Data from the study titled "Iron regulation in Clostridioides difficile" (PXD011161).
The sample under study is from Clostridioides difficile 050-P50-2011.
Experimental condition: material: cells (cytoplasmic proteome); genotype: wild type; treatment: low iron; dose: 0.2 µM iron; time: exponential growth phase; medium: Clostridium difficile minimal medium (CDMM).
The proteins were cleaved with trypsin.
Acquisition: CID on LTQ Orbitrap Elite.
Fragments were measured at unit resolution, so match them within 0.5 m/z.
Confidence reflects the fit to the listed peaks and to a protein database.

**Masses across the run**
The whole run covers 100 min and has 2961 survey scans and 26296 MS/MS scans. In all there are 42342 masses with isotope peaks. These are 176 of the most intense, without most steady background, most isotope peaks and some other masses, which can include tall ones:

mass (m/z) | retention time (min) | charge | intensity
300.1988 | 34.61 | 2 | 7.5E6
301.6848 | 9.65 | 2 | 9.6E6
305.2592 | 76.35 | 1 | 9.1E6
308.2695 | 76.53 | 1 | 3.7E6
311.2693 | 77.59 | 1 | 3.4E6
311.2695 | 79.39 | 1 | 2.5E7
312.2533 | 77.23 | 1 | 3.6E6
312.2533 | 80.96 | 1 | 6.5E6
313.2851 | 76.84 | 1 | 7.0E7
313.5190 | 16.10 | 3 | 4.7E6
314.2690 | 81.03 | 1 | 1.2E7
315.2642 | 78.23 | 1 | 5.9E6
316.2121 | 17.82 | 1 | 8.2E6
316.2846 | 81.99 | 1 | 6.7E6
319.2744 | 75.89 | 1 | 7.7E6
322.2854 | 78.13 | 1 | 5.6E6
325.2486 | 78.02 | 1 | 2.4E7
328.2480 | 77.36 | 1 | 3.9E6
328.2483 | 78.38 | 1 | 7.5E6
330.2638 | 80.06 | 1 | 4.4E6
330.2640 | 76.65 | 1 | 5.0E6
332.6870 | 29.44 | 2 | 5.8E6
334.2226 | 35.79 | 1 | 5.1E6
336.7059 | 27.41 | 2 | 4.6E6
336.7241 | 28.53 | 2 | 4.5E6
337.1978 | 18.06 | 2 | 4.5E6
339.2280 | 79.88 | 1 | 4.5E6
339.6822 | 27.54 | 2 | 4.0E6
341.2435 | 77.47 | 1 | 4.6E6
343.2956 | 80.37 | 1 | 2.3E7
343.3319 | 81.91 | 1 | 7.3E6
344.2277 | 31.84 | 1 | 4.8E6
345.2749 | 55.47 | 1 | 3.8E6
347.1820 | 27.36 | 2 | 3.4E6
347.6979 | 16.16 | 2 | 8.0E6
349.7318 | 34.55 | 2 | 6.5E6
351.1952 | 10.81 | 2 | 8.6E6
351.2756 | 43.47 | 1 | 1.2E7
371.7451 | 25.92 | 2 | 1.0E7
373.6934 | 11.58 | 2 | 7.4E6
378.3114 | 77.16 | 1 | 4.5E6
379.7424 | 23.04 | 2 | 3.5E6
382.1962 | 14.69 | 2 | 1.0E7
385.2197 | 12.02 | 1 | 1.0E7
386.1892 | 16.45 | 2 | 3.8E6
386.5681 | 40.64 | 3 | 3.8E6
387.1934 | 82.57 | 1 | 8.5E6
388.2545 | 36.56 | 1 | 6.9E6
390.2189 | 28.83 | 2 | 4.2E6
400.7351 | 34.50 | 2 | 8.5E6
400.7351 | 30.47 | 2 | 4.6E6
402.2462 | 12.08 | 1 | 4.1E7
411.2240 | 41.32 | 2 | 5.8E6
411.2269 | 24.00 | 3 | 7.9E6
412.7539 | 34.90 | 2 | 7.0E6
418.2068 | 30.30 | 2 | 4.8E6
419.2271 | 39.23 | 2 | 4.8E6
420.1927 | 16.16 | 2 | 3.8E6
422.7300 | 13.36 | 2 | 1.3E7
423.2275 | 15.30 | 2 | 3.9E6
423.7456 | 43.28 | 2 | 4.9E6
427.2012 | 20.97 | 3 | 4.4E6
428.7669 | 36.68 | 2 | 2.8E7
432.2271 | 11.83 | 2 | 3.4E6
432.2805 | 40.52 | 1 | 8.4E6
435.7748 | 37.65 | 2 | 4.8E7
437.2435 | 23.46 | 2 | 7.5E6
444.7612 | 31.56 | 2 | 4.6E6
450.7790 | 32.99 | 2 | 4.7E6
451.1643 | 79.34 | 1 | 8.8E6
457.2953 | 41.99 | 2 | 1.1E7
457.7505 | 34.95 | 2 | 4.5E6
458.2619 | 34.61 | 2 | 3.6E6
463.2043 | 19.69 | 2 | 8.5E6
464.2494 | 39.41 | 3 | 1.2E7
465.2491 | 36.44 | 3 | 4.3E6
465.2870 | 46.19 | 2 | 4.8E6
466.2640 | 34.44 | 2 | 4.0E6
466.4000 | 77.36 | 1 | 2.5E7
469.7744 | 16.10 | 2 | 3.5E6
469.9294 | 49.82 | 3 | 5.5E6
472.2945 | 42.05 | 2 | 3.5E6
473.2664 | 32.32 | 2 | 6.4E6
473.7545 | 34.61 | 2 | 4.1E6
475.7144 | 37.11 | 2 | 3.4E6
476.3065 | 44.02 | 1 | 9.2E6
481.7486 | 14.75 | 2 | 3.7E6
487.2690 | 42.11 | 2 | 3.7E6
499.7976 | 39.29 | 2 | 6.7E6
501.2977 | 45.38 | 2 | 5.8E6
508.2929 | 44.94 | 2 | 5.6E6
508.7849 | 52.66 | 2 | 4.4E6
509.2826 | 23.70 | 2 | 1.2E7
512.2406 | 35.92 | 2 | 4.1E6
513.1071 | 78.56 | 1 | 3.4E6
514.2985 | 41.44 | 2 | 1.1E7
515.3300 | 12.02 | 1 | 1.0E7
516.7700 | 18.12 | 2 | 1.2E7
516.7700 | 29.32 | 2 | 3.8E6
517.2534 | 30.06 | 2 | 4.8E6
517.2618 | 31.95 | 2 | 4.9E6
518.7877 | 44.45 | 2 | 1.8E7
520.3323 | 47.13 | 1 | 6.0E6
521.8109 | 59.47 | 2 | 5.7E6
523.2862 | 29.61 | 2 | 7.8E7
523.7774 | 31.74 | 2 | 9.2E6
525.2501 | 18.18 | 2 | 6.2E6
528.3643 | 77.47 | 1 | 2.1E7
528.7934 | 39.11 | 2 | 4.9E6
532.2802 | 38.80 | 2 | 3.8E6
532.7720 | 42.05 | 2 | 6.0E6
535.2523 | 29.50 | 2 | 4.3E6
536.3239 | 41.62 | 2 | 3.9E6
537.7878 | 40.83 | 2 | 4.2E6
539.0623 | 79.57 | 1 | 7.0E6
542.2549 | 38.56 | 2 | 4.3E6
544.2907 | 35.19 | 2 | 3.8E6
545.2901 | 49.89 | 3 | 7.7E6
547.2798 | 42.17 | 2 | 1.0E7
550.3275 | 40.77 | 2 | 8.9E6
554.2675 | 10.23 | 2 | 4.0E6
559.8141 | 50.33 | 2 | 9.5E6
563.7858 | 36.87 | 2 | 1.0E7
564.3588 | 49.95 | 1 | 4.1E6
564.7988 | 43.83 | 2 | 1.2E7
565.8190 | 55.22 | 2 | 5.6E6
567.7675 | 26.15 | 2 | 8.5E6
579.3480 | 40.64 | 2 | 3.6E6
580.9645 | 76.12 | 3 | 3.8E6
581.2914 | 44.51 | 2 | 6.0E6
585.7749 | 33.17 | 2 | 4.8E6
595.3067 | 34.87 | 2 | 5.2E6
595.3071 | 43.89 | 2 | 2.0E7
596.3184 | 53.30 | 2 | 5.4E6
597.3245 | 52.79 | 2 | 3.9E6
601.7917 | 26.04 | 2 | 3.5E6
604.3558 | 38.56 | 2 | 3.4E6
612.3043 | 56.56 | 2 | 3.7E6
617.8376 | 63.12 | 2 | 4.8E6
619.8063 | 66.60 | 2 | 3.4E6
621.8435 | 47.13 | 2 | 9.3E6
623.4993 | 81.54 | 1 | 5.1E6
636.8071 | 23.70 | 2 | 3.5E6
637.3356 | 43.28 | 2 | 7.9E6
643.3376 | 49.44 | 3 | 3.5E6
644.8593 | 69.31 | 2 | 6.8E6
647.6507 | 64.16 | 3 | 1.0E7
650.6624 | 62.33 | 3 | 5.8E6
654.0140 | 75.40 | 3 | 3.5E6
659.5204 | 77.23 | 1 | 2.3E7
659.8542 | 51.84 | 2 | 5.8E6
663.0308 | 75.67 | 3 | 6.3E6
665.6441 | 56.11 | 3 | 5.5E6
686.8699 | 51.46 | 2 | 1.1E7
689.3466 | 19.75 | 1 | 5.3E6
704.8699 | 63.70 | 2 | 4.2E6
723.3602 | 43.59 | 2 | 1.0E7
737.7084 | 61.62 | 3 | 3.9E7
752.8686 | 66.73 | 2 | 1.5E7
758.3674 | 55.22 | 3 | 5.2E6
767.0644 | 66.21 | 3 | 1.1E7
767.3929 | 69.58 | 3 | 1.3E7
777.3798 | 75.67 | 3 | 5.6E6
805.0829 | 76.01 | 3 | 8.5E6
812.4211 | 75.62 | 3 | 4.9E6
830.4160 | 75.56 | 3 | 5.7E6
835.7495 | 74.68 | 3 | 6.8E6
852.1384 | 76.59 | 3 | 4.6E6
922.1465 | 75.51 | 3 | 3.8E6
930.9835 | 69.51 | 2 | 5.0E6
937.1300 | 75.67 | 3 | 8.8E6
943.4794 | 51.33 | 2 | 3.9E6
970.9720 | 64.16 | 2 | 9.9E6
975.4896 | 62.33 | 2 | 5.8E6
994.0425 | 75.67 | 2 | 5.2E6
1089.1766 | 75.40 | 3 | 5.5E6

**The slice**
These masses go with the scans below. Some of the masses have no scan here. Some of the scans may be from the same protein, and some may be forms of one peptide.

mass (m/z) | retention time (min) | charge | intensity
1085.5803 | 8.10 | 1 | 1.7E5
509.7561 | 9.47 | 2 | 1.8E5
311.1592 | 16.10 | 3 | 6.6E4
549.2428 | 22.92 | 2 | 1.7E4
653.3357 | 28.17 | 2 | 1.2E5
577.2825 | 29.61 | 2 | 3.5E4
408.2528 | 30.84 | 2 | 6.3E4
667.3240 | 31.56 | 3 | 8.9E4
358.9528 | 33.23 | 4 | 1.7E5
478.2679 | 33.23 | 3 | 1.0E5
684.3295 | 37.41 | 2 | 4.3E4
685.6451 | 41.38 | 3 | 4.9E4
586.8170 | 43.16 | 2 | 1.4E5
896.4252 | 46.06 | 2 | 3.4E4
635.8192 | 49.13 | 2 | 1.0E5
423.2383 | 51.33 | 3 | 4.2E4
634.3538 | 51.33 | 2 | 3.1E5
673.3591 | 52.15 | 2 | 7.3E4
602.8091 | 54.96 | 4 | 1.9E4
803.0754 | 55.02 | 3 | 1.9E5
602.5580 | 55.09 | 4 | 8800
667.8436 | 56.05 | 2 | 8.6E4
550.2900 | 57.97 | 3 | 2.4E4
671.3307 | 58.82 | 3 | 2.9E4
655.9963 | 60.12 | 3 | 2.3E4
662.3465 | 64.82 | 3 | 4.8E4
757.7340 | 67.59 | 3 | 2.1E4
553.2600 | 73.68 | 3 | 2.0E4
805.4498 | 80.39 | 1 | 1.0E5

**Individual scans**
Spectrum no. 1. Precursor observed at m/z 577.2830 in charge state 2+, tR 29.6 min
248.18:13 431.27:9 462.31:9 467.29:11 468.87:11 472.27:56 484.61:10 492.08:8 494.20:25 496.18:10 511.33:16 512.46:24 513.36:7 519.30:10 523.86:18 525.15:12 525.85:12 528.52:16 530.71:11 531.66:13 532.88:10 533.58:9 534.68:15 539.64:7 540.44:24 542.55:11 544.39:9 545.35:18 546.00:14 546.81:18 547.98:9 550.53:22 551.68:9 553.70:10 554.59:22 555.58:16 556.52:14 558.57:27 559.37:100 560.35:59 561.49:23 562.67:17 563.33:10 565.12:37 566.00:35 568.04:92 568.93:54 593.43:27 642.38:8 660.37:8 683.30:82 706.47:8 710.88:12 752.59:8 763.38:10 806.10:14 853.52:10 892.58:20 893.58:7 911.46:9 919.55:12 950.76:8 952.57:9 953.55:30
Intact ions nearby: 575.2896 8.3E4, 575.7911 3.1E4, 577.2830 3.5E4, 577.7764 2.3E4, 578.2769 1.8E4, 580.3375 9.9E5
Fragment matches: 494.20 y4, 593.43 y5 +V, 706.47 y6 +I, 763.38 y7 +G, 892.58 y8 +E, 660.37 b6, 431.27 b4-17, 642.38 b6-18, 568.04 parent-18^2, 893.58 y8 iso1
Proposed peptides:
1) NM[Oxidation]EGIVTVM[Oxidation]K | high
Source protein: PTS system beta-glucoside-specific transporter subunit IIABC (bglF_6, A0AB74QG60)

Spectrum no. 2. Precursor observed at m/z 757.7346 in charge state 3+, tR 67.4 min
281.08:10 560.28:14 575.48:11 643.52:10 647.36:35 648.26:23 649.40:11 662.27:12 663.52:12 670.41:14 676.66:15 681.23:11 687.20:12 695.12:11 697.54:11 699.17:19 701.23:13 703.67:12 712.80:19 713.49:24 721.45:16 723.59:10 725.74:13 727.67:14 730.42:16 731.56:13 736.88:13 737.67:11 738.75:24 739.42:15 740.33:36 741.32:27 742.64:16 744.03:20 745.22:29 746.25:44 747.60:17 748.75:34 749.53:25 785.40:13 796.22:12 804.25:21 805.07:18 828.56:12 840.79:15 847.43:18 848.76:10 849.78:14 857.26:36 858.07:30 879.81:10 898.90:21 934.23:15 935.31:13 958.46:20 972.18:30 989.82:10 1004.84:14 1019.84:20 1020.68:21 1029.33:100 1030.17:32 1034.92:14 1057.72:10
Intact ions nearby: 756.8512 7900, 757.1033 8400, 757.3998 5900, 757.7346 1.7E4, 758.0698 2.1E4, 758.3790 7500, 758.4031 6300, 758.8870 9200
Fragment matches: 560.28 y6, 647.36 y7 +S, 847.43 y9 +SI, 972.18 y18^2, 1029.33 y19^2 +N, 575.48 b5, 662.27 b11^2, 712.80 b12^2 +T
Proposed peptides:
1) TLNFVQEEYKATSISASVVGK | high
Source protein: Cell shape-determining protein MreC (mreC, Q18B04)

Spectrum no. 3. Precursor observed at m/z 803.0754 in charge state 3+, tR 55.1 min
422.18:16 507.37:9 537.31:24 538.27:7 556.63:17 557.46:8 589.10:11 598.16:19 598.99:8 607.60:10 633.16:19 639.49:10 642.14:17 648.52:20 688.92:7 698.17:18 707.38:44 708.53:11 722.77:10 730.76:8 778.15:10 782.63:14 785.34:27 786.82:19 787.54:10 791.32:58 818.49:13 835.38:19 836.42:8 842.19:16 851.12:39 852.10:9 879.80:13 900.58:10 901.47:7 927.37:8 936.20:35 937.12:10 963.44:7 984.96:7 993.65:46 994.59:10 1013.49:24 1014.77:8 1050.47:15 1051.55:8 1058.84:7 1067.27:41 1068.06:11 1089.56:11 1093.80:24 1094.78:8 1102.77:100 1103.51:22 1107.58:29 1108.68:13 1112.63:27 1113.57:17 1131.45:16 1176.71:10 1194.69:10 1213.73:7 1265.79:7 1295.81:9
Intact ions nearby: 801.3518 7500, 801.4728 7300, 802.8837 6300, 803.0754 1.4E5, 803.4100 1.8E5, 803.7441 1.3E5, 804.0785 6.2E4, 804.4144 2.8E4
Fragment matches: 422.18 y4, 537.31 y5 +D, 707.38 y7 +GL, 835.38 y8 +Q, 963.44 y9 +Q, 1050.47 y10 +S, 1107.58 y11 +G, 1194.69 y12 +S, 648.52 y13^2 +T, 698.17 y14^2 +V, 900.58 b8, 1013.49 b9 +L, 507.37 b9^2, 1112.63 b10 +V, 1213.73 b11 +T, 607.60 b11^2, 786.82 b15^2, 851.12 b16^2 +Q, 879.80 b17^2 +G, 936.20 b18^2 +L, 993.65 b19^2 +D, 1067.27 b20^2 +F, 1102.77 b21^2 +A, 1089.56 y11-18, 639.49 y13-18^2, 688.92 y14-18^2, 778.15 b15-18^2, 1093.80 b21-18^2, 538.27 y5 iso1, 708.53 y7 iso1, 836.42 y8 iso1, 901.47 b8 iso1, 1051.55 y10 iso1, 1108.68 y11 iso1, 1113.57 b10 iso1
Proposed peptides:
1) TNVNKDDILVTSGSQQGLDFAGK | high
Source protein: 2-aminoadipate transaminase (lysN, A0A031WGG4)

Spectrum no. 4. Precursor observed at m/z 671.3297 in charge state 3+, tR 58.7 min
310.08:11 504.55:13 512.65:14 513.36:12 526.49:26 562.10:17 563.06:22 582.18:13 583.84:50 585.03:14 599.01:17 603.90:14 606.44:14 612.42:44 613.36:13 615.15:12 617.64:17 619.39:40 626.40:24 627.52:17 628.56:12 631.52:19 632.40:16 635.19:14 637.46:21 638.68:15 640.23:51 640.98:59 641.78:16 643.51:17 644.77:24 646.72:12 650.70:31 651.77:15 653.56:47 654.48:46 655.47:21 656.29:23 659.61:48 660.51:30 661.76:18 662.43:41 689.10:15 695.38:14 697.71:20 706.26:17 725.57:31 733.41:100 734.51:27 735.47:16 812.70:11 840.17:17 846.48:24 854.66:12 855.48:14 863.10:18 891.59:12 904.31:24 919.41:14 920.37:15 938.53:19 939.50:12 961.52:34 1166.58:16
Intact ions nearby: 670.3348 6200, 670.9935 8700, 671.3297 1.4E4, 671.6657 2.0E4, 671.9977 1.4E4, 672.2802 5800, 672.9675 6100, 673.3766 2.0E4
Fragment matches: 619.39 y5, 733.41 y7 +GG, 846.48 y8 +I, 961.52 y9 +D, 659.61 y12^2 +ENI, 582.18 b5, 695.38 b6 +I, 938.53 b8 +EN, 526.49 b9^2 +I, 1166.58 b10 +D, 583.84 b10^2, 640.23 b11^2 +I, 697.71 b13^2 +GG, 863.10 b16^2 +PSM[Oxidation], 919.41 b17^2 +I, 920.37 b8-18, 631.52 b11-18^2, 734.51 y7 iso1, 939.50 b8 iso1
Proposed peptides:
1) SHDEIIENIDIGGPSM[Oxidation]IR | high
Source protein: Bifunctional purine biosynthesis protein PurH (purH, Q18CW0)

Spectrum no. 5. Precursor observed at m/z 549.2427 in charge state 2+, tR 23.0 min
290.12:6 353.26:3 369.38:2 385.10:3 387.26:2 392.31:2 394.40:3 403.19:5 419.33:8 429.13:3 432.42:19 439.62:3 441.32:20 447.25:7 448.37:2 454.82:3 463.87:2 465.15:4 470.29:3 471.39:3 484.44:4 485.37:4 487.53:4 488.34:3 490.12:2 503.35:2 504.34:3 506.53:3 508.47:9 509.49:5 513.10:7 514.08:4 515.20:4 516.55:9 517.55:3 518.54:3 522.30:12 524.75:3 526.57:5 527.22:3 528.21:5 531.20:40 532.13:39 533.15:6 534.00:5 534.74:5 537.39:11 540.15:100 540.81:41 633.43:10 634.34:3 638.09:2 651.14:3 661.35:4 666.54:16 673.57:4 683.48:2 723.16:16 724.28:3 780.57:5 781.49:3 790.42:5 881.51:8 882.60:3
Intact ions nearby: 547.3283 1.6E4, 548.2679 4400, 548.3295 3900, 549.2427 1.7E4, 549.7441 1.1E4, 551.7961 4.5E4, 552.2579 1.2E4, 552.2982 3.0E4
Fragment matches: 419.33 y3 +EDR, 633.43 y5 +TL, 881.51 y7 +TM[Oxidation], 441.32 y7^2, 465.15 b4, 432.42 y7-18^2, 447.25 b4-18, 661.35 b6-18, 790.42 b7-18, 540.15 parent-18^2, 448.37 b4-18 iso1, 634.34 y5 iso1, 882.60 y7 iso1
Proposed peptides:
1) TDTM[Oxidation]TLEDR | high
Source protein: Bifunctional purine biosynthesis protein PurH (purH, Q18CW0)

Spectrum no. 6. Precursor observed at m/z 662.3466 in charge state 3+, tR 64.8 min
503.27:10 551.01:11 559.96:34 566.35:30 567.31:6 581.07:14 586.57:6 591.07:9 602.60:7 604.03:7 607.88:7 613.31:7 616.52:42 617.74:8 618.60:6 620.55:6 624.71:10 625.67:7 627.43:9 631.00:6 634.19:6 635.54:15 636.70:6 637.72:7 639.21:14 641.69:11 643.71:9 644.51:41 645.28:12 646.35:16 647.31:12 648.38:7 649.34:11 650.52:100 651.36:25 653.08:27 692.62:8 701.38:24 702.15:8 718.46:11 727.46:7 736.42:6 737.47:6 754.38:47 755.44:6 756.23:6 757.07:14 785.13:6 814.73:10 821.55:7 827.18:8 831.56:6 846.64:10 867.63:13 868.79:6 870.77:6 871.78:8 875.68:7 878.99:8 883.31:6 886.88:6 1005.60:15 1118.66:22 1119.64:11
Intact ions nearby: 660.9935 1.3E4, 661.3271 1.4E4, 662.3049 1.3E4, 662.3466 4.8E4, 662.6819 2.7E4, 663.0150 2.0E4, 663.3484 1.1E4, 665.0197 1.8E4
Fragment matches: 566.35 y5, 754.38 y7 +ST, 867.63 y8 +I, 1005.60 b8, 503.27 b8^2, 1118.66 b9 +I, 559.96 b9^2, 616.52 b10^2 +I, 846.64 b15^2, 736.42 y7-18, 737.47 y7-17, 551.01 b9-18^2, 567.31 y5 iso1, 755.44 y7 iso1, 868.79 y8 iso1, 1119.64 b9 iso1
Proposed peptides:
1) ELNKLDYEIISTGNTFK | high
Source protein: Bifunctional purine biosynthesis protein PurH (purH, Q18CW0)

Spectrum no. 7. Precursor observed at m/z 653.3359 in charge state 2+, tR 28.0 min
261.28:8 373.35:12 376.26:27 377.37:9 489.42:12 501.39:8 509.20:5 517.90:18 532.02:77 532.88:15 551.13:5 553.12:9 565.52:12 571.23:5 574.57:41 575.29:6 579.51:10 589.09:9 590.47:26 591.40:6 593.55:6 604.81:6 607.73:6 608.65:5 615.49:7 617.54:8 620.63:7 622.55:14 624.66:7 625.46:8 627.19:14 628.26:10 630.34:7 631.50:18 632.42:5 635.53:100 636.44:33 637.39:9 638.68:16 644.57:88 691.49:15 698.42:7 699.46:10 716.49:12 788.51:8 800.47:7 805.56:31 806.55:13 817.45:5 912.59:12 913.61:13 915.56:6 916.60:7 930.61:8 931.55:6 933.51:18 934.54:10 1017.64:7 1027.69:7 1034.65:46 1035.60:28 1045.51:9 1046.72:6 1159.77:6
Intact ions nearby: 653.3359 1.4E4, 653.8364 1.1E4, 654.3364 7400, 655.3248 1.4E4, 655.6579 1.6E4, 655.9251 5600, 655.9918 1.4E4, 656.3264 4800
Fragment matches: 261.28 y2 +NK, 376.26 y3 +D, 489.42 y4 +L, 590.47 y5 +T, 691.49 y6 +T, 805.56 y7 +N, 933.51 y8 +Q, 1034.65 y9 +T, 517.90 y9^2, 574.57 y10^2 +I, 373.35 b4, 501.39 b5 +Q, 615.49 b6 +N, 716.49 b7 +T, 817.45 b8 +T, 930.61 b9 +L, 1045.51 b10 +D, 1159.77 b11 +N, 788.51 y7-17, 915.56 y8-18, 916.60 y8-17, 565.52 y10-18^2, 698.42 b7-18, 699.46 b7-17, 800.47 b8-17, 912.59 b9-18, 913.61 b9-17, 1027.69 b10-18, 644.57 parent-18^2, 377.37 y3 iso1, 591.40 y5 iso1, 806.55 y7 iso1, 931.55 b9 iso1, 934.54 y8 iso1, 1035.60 y9 iso1
Proposed peptides:
1) GTITQNTTLDNK | high
Source protein: Cell shape-determining protein MreC (mreC, Q18B04)

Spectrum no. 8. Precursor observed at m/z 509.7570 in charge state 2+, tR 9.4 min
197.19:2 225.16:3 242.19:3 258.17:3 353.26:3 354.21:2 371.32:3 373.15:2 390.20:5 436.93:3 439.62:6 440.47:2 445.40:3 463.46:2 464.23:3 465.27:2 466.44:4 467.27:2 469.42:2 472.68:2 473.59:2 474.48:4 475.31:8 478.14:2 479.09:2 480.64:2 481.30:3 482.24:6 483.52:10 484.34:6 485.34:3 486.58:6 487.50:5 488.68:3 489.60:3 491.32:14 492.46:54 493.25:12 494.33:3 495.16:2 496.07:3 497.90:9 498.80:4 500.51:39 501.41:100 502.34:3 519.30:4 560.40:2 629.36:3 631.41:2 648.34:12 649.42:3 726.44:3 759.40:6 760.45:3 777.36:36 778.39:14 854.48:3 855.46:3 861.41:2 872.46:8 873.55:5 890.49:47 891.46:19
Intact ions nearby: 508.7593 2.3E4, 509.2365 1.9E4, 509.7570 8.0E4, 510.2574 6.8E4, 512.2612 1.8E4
Fragment matches: 390.20 y3 +NEK, 519.30 y4 +E, 648.34 y5 +E, 777.36 y6 +E, 890.49 y7 +L, 242.19 b2 +KL, 371.32 b3 +E, 629.36 b5 +EE, 872.46 b7 +NE, 258.17 y2-18, 631.41 y5-17, 759.40 y6-18, 225.16 b2-17, 353.26 b3-18, 482.24 b4-18, 726.44 b6-17, 854.48 b7-18, 855.46 b7-17, 649.42 y5 iso1, 778.39 y6 iso1, 873.55 b7 iso1, 891.46 y7 iso1
Proposed peptides:
1) KLEEENEK | high
Source protein: Cell shape-determining protein MreC (mreC, Q18B04)

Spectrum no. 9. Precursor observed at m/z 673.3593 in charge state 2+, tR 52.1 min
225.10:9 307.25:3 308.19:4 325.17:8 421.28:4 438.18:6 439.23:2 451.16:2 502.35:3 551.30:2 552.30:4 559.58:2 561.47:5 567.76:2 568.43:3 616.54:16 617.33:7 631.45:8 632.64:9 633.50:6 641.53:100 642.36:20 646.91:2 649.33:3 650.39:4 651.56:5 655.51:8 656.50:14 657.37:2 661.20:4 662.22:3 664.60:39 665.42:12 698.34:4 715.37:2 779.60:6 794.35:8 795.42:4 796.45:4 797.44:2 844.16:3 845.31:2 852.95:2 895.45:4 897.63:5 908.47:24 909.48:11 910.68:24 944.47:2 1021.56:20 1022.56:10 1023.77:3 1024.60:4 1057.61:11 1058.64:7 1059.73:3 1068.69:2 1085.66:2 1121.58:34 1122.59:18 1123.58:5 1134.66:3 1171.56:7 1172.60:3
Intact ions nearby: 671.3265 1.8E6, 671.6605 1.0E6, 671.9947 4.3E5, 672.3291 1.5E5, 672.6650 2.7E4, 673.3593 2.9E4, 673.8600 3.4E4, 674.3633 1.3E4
Fragment matches: 502.35 y5, 631.45 y6 +E, 794.35 y7 +Y, 908.47 y8 +N, 1021.56 y9 +L, 1134.66 y10 +I, 567.76 y10^2, 616.54 y11^2 +P, 325.17 b3 +NPI, 438.18 b4 +L, 552.30 b5 +N, 715.37 b6 +Y, 1085.66 b9 +EQL, 308.19 b3-17, 421.28 b4-17, 698.34 b6-17, 944.47 a8, 1057.61 a9, 664.60 parent-18^2, 439.23 b4 iso1, 795.42 y7 iso1, 909.48 y8 iso1, 1022.56 y9 iso1
Proposed peptides:
1) NPILNYEQLGGK | high
Source protein: Bifunctional purine biosynthesis protein PurH (purH, Q18CW0)

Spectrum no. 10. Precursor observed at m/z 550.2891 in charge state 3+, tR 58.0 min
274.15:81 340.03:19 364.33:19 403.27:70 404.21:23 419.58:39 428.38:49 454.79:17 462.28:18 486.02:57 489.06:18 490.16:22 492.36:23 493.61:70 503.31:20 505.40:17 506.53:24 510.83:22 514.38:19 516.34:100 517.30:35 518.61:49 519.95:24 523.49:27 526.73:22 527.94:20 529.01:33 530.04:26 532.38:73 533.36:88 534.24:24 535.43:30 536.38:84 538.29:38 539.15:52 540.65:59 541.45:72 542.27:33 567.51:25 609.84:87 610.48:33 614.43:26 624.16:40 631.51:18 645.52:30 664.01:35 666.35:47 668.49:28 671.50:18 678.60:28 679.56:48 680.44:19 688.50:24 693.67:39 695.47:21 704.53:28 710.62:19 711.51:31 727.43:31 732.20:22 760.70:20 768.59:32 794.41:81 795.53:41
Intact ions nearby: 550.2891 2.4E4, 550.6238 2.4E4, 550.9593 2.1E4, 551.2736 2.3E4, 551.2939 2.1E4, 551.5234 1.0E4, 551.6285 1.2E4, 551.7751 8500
Fragment matches: 274.15 y2 +VR, 403.27 y3 +E, 516.34 y4 +L, 794.41 y6 +DY, 518.61 y8^2 +LQ, 704.53 y11^2 +EEN, 768.59 y12^2 +K, 614.43 b5, 727.43 b6 +L, 364.33 b6^2, 428.38 b7^2 +Q, 486.02 b8^2 +D, 567.51 b9^2 +Y, 624.16 b10^2 +L, 688.50 b11^2 +E, 404.21 y3 iso1, 517.30 y4 iso1, 795.53 y6 iso1
Proposed peptides:
1) IKEENLQDYLEVR | high
Source protein: Class I SAM-dependent methyltransferase (KRQ00_001392, A0A9P3WSP8)

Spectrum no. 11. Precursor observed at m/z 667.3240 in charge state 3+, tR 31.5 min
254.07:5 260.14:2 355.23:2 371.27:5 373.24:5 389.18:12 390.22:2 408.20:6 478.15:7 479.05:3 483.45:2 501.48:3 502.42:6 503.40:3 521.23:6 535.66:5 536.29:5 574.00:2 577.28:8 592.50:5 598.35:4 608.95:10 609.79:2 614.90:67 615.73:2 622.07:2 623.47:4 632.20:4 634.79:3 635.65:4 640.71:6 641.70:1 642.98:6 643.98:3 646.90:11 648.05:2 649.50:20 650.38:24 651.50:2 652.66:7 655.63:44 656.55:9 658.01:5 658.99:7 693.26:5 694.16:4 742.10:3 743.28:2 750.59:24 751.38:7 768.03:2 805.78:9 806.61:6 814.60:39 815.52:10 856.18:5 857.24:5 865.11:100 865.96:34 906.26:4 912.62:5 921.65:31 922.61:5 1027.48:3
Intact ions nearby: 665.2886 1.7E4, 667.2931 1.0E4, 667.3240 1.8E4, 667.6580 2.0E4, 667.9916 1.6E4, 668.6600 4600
Compared with scan 7, the neutral mass is about 694.29 Da heavier. Recurring here: that scan's b4. Shifted by that mass, divided by the ion's charge: scan 7's y9^2 to 865.11 (y15^2 here), y10^2 to 921.65 (y16^2 here).
Fragment matches: 592.50 y10^2, 750.59 y13^2 +NTT, 814.60 y14^2 +Q, 865.11 y15^2 +T, 921.65 y16^2 +I, 614.90 y16^3, 373.24 b4, 805.78 y14-18^2 or y14-17^2
Proposed peptides:
1) GTITQNTTLDNKDSYNSK | high
Source protein: Cell shape-determining protein MreC (mreC, Q18B04)

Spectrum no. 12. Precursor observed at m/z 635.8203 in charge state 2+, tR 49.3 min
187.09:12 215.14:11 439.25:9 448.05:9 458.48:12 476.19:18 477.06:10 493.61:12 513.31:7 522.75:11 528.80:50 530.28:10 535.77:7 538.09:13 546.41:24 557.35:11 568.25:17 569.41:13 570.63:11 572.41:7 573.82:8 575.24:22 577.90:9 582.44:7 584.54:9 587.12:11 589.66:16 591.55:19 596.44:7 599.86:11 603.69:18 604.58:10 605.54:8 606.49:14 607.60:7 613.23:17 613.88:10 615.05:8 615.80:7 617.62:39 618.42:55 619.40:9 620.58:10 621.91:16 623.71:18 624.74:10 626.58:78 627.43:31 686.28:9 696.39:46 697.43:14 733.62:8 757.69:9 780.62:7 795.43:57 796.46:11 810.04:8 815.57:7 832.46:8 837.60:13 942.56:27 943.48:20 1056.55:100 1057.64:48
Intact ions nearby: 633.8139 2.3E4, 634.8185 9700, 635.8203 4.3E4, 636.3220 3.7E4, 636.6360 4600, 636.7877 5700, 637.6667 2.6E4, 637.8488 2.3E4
Fragment matches: 439.25 y3 +EYK, 568.25 y4 +E, 696.39 y5 +Q, 795.43 y6 +V, 942.56 y7 +F, 1056.55 y8 +N, 528.80 y8^2, 215.14 b2 +TL, 476.19 b4 +NF, 575.24 b5 +V, 832.46 b7 +QE, 557.35 b5-18, 815.57 b7-17, 187.09 a2, 626.58 parent-18^2, 697.43 y5 iso1, 796.46 y6 iso1, 1057.64 y8 iso1
Proposed peptides:
1) TLNFVQEEYK | high
Source protein: Cell shape-determining protein MreC (mreC, Q18B04)

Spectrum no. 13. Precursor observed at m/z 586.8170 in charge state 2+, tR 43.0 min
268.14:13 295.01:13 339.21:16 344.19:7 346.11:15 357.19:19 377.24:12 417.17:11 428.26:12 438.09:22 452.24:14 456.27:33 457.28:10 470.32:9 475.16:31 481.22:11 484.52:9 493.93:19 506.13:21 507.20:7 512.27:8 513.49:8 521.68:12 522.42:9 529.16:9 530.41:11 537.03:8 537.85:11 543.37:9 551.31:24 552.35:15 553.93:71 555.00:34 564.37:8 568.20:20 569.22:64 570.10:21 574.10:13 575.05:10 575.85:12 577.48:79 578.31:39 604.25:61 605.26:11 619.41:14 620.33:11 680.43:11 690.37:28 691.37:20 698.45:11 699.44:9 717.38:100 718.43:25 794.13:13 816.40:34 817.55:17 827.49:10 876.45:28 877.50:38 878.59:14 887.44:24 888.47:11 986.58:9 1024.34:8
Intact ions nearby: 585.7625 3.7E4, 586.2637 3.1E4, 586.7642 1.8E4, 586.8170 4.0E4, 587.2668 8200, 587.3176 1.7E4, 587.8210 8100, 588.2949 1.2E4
Fragment matches: 346.11 y3 +NGR, 475.16 y4 +E, 604.25 y5 +E, 717.38 y6 +L, 816.40 y7 +V, 887.44 y8 +A, 986.58 y9 +V, 493.93 y9^2, 357.19 b4, 456.27 b5 +V, 569.22 b6 +L, 698.45 b7 +E, 827.49 b8 +E, 268.14 b3-18, 339.21 b4-18, 551.31 b6-18, 680.43 b7-18, 577.48 parent-18^2, 457.28 b5 iso1, 570.10 b6 iso1, 605.26 y5 iso1, 718.43 y6 iso1, 817.55 y7 iso1, 888.47 y8 iso1
Proposed peptides:
1) VSVAVLEENGR | high
Source protein: 2-aminoadipate transaminase (lysN, A0A031WGG4)

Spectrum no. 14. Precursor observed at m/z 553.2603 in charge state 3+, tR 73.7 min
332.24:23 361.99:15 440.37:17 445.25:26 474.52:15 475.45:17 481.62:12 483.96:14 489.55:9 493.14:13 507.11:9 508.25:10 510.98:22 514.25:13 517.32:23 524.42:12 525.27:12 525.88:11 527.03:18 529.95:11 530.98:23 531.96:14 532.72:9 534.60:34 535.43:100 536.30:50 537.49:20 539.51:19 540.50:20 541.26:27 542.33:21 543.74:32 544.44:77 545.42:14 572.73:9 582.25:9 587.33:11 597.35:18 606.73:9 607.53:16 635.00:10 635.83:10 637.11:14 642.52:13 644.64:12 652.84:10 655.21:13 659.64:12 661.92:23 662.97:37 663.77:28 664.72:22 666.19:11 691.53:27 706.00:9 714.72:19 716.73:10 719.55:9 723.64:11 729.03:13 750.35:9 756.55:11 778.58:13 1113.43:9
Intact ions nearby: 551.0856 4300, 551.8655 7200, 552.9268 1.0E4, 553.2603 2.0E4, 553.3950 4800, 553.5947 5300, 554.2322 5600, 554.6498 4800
Fragment matches: 332.24 y4, 445.25 y5 +I, 544.44 y6 +V, 691.53 y7 +F, 778.58 y8 +S, 535.43 y10^2 +YE, 714.72 y13^2 +GNW, 587.33 b5, 750.35 b6 +Y, 440.37 b7^2 +E, 483.96 b8^2 +S, 1113.43 b9 +F, 606.73 b10^2 +V, 545.42 y6 iso1
Proposed peptides:
1) NDGNWYESFVIGAGK selected as M+1 | high
Source protein: Cell shape-determining protein MreC (mreC, Q18B04)

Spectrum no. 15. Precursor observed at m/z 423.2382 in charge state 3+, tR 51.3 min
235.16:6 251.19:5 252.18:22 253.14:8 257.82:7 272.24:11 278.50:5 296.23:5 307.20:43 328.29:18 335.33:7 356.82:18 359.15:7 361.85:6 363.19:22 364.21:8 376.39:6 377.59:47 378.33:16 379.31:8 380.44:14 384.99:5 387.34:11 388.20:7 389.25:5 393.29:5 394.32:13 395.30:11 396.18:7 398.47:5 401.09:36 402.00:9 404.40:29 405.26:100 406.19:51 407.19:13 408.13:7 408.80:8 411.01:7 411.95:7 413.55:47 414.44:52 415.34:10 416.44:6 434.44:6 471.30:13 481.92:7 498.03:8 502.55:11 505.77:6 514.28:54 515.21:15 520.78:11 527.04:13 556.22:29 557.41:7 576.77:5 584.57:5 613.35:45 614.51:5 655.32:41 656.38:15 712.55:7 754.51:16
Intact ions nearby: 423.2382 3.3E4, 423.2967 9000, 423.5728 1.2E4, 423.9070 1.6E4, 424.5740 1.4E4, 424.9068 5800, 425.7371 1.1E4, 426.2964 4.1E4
Fragment matches: 272.24 y2 +PR, 401.09 y3 +E, 514.28 y4 +I, 613.35 y5 +V, 307.20 y5^2, 712.55 y6 +V, 356.82 y6^2, 520.78 y9^2 +NDV, 556.22 b5, 655.32 b6 +V, 328.29 b6^2, 754.51 b7 +V, 377.59 b7^2, 402.00 y3 iso1, 515.21 y4 iso1, 557.41 b5 iso1, 614.51 y5 iso1, 656.38 b6 iso1
Proposed peptides:
1) NINDVVVIEPR | high
Source protein: Cell shape-determining protein MreC (mreC, Q18B04)

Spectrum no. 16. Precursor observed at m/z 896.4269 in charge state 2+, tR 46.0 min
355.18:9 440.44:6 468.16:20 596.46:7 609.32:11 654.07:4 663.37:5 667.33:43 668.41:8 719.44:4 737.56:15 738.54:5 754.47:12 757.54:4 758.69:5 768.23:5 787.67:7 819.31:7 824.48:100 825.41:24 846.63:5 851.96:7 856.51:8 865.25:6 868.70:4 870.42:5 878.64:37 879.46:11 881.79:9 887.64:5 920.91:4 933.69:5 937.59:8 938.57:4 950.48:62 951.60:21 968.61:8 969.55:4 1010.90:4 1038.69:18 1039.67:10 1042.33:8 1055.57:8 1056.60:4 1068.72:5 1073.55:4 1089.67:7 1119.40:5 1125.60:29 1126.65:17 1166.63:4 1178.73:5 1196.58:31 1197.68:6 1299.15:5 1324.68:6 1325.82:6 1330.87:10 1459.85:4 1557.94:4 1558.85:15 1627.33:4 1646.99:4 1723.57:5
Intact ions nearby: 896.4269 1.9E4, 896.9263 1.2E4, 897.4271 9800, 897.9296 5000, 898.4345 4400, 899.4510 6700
Fragment matches: 609.32 y5, 737.56 y6 +Q, 824.48 y7 +S, 937.59 y8 +I, 1038.69 y9 +T, 1125.60 y10 +S, 1196.58 y11 +A, 1324.68 y12 +Q, 355.18 b4, 468.16 b5 +L, 596.46 b6 +Q, 667.33 b7 +A, 754.47 b8 +S, 968.61 b10 +TI, 1055.57 b11 +S, 1330.87 b13 +QM[Oxidation], 1459.85 b14 +E, 1558.85 b15 +V, 1178.73 y11-18, 950.48 b10-18, 1166.63 b12-17, 440.44 a5, 887.64 parent-18^2, 668.41 b7 iso1, 738.54 y6 iso1, 825.41 y7 iso1, 938.57 y8 iso1, 969.55 b10 iso1, 1039.67 y9 iso1, 1056.60 b11 iso1, 1126.65 y10 iso1, 1197.68 y11 iso1, 1325.82 y12 iso1
Proposed peptides:
1) [Gln->pyro-Glu]-QGADLQASTISQM[Oxidation]EVSK | high
Source protein: 2-aminoadipate transaminase (lysN, A0A031WGG4)

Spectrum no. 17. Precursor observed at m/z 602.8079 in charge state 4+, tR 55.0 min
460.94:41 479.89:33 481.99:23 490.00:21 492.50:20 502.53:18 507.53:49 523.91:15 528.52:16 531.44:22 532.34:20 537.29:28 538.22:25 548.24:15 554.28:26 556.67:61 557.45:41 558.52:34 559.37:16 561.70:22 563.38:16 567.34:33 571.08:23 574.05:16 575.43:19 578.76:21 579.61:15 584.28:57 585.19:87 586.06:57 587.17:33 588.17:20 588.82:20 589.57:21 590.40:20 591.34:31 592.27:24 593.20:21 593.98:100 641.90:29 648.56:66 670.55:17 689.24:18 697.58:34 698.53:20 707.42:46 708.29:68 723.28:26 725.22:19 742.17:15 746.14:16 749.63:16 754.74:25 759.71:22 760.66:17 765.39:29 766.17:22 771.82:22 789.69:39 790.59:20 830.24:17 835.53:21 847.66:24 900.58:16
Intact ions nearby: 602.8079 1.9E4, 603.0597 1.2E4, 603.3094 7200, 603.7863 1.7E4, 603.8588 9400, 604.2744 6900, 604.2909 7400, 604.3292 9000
Fragment matches: 537.29 y5, 707.42 y7 +GL, 835.53 y8 +Q, 554.28 y11^2 +GSQ, 648.56 y13^2 +TS, 900.58 b8, 507.53 b9^2 +L
Proposed peptides:
1) TNVNKDDILVTSGSQQGLDFAGK selected as M+1 | medium
Source protein: 2-aminoadipate transaminase (lysN, A0A031WGG4), if the peptide is right

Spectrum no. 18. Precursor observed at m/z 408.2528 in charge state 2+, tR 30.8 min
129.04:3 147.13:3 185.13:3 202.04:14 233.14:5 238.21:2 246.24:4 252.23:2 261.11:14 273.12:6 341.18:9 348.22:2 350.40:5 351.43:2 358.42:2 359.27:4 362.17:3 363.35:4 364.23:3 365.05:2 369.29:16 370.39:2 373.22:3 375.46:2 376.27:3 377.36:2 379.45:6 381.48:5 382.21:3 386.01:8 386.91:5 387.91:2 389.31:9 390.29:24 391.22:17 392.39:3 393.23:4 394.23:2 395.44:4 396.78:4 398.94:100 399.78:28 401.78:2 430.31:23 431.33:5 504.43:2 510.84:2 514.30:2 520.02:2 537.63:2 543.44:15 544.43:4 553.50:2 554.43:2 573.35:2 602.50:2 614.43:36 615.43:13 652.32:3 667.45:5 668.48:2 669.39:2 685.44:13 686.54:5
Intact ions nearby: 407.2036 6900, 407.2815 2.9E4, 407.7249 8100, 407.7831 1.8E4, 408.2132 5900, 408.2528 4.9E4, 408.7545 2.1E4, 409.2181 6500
Fragment matches: 147.13 y1 +K, 246.24 y2 +V, 359.27 y3 +I, 430.31 y4 +A, 543.44 y5 +I, 614.43 y6 +A, 202.04 b2 +SN, 273.12 b3 +A, 341.18 y3-18, 185.13 b2-17, 398.94 parent-18^2, 431.33 y4 iso1, 544.43 y5 iso1, 615.43 y6 iso1
Proposed peptides:
1) SNAIAIVK | high
Source protein: Bifunctional purine biosynthesis protein PurH (purH, Q18CW0)

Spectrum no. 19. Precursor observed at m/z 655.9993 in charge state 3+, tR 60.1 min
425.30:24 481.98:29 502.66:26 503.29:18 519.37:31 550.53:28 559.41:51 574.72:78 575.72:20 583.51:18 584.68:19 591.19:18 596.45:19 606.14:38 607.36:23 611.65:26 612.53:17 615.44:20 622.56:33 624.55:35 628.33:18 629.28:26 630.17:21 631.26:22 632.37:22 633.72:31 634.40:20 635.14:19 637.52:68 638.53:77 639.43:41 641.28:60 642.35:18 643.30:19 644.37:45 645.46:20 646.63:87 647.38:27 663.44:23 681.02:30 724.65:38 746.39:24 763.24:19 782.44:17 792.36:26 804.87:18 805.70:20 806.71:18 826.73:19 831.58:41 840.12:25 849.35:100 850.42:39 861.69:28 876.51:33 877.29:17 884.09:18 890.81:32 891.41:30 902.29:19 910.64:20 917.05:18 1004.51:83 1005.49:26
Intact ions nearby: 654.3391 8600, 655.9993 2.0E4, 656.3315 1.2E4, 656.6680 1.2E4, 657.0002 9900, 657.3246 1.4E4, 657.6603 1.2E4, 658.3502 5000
Fragment matches: 519.37 y4, 606.14 y5 +S, 663.44 y6 +G, 792.36 y7 +E, 849.35 y8 +G, 425.30 y8^2, 481.98 y9^2 +I, 805.70 y14^2, 615.44 b5, 891.41 b7 +EF, 1004.51 b8 +L, 502.66 b8^2, 559.41 b9^2 +I, 681.02 b12^2 +GEG, 724.65 b13^2 +S, 910.64 b16^2 +PQF, 850.42 y8 iso1, 1005.49 b8 iso1
Proposed peptides:
1) LKDEEEFLIGEGSPQFK | high
Source protein: Class I SAM-dependent methyltransferase (KRQ00_001392, A0A9P3WSP8)

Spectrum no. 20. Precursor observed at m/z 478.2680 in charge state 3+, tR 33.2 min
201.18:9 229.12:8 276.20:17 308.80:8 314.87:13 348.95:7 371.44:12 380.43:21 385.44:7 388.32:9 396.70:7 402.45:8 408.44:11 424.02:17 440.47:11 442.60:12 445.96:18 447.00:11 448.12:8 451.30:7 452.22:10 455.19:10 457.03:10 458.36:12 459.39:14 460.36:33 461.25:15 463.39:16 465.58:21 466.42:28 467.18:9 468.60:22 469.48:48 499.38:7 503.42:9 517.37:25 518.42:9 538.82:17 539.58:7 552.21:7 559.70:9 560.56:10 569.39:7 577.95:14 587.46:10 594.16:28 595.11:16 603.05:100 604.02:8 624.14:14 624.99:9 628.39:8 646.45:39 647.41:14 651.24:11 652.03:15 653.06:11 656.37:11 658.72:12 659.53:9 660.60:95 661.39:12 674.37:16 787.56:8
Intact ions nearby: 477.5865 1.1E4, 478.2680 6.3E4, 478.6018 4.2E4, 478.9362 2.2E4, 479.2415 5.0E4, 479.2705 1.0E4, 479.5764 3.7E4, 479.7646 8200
Fragment matches: 388.32 y3 +LKK, 517.37 y4 +E, 646.45 y5 +E, 380.43 y6^2 +L, 424.02 y7^2 +S, 538.82 y9^2 +TE, 603.05 y10^2 +K, 660.60 y11^2 +D, 229.12 b2 +LD, 458.36 b4 +KT, 587.46 b5 +E, 674.37 b6 +S, 787.56 b7 +L, 499.38 y4-18, 628.39 y5-18, 569.39 b5-18, 385.44 b7-18^2, 201.18 a2, 518.42 y4 iso1, 647.41 y5 iso1
Proposed peptides:
1) LDKTESLEELKK | high
Source protein: Cell shape-determining protein MreC (mreC, Q18B04)

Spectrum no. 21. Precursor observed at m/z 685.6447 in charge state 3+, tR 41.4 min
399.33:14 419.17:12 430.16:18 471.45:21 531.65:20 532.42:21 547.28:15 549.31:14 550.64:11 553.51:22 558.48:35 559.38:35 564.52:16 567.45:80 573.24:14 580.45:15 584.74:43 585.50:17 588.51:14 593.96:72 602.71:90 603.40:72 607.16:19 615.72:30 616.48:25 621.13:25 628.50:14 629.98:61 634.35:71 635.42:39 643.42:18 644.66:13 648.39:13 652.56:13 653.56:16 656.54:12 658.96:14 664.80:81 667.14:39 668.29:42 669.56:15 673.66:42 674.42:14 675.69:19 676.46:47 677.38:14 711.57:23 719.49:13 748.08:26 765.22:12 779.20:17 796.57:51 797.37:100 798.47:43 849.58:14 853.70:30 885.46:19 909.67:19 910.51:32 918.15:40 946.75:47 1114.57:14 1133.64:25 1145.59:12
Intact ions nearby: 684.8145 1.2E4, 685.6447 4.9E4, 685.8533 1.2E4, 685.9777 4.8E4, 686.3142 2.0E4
Fragment matches: 419.17 y4, 547.28 y5 +Q, 634.35 y6 +S, 797.37 y7 +Y, 399.33 y7^2, 910.51 y8 +L, 1114.57 y10 +GF, 615.72 y11^2 +N[Deamidated], 748.08 y13^2 +HQ, 796.57 y14^2 +P, 853.70 y15^2 +N, 918.15 y16^2 +E, 946.75 y17^2 +G, 471.45 b8^2, 1145.59 b10 +GF, 573.24 b10^2, 629.98 b11^2 +L, 711.57 b12^2 +Y, 798.47 y7 iso1
Proposed peptides:
1) YGENPHQN[Deamidated]GFLYSQSNAK | fairly high
Source protein: Bifunctional purine biosynthesis protein PurH (purH, Q18CW0)

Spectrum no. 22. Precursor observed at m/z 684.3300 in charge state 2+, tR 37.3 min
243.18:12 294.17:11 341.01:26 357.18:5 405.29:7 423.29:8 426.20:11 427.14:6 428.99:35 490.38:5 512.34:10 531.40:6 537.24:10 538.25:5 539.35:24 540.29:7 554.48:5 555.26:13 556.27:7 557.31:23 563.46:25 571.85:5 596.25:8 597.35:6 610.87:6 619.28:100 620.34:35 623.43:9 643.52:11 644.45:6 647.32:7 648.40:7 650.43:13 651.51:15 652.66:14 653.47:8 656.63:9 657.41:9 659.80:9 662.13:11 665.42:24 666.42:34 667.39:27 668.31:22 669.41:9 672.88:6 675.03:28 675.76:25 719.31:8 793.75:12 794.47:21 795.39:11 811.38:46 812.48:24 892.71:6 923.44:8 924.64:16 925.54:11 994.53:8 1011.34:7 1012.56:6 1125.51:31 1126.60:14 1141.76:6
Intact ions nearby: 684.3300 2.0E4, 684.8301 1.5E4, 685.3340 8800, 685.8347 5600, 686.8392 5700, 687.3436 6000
Fragment matches: 294.17 y2 +M[Oxidation]K, 423.29 y3 +E, 811.38 y6 +QPY, 1011.34 y8 +SL, 1125.51 y9 +N, 563.46 y9^2, 243.18 b2 +IE, 357.18 b3 +N, 557.31 b5 +SL, 405.29 y3-18, 994.53 y8-17, 426.20 b4-18, 539.35 b5-18, 657.41 a6, 812.48 y6 iso1, 1126.60 y9 iso1
Proposed peptides:
1) IENSLQPYEM[Oxidation]K | high
Source protein: Bifunctional purine biosynthesis protein PurH (purH, Q18CW0)

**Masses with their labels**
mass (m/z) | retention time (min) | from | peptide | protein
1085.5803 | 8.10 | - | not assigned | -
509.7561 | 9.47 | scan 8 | KLEEENEK | mreC
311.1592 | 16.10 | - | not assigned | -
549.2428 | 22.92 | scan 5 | TDTM[Oxidation]TLEDR | purH
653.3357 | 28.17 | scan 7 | GTITQNTTLDNK | mreC
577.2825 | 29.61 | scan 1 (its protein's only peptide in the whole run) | NM[Oxidation]EGIVTVM[Oxidation]K | PTS system beta-glucoside-specific transporter subunit IIABC (A0AB74QG60) (rests on one peptide)
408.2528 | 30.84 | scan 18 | SNAIAIVK | purH
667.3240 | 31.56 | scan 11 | GTITQNTTLDNKDSYNSK | mreC
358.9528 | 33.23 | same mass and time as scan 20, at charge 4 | LDKTESLEELKK | mreC
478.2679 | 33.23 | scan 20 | LDKTESLEELKK | mreC
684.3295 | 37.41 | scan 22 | IENSLQPYEM[Oxidation]K | purH
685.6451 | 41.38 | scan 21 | YGENPHQN[Deamidated]GFLYSQSNAK | purH
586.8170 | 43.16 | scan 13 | VSVAVLEENGR | lysN
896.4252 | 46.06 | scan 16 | [Gln->pyro-Glu]-QGADLQASTISQM[Oxidation]EVSK | lysN
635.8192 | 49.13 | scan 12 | TLNFVQEEYK | mreC
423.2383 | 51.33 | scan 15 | NINDVVVIEPR | mreC
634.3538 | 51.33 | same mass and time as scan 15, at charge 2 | NINDVVVIEPR | mreC
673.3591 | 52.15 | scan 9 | NPILNYEQLGGK | purH
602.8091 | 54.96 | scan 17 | TNVNKDDILVTSGSQQGLDFAGK selected as M+1 (uncertain) | lysN, if the peptide is right
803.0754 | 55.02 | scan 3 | TNVNKDDILVTSGSQQGLDFAGK | lysN
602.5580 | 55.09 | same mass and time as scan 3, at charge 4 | TNVNKDDILVTSGSQQGLDFAGK | lysN
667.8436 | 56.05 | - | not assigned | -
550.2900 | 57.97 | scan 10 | IKEENLQDYLEVR | Class I SAM-dependent methyltransferase (A0A9P3WSP8)
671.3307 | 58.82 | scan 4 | SHDEIIENIDIGGPSM[Oxidation]IR | purH
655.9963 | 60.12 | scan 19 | LKDEEEFLIGEGSPQFK | Class I SAM-dependent methyltransferase (A0A9P3WSP8)
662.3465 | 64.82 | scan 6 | ELNKLDYEIISTGNTFK | purH
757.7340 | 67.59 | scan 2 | TLNFVQEEYKATSISASVVGK | mreC
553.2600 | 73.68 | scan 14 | NDGNWYESFVIGAGK selected as M+1 | mreC
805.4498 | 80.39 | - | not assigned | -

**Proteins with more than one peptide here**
- Scans 2, 7, 8, 11, 12, 14, 15 and 20: 8 peptides of Cell shape-determining protein MreC (mreC, Q18B04). These scans cover residues 90-97, 109-156, 208-225 and 286-296 of its 299 residues.
- Scans 3, 13 and 16: 3 peptides of 2-aminoadipate transaminase (lysN, A0A031WGG4). These scans cover residues 50-60, 88-110 and 263-279 of its 398 residues. Scan 17 may belong here too.
- Scans 4, 5, 6, 9, 18, 21 and 22: 7 peptides of Bifunctional purine biosynthesis protein PurH (purH, Q18CW0). These scans cover residues 21-37, 114-131, 158-166, 212-241, 355-365 and 412-419 of its 510 residues.
- Scans 10 and 19: 2 peptides of Class I SAM-dependent methyltransferase (KRQ00_001392, A0A9P3WSP8). These scans cover residues 24-40 and 208-220 of its 395 residues.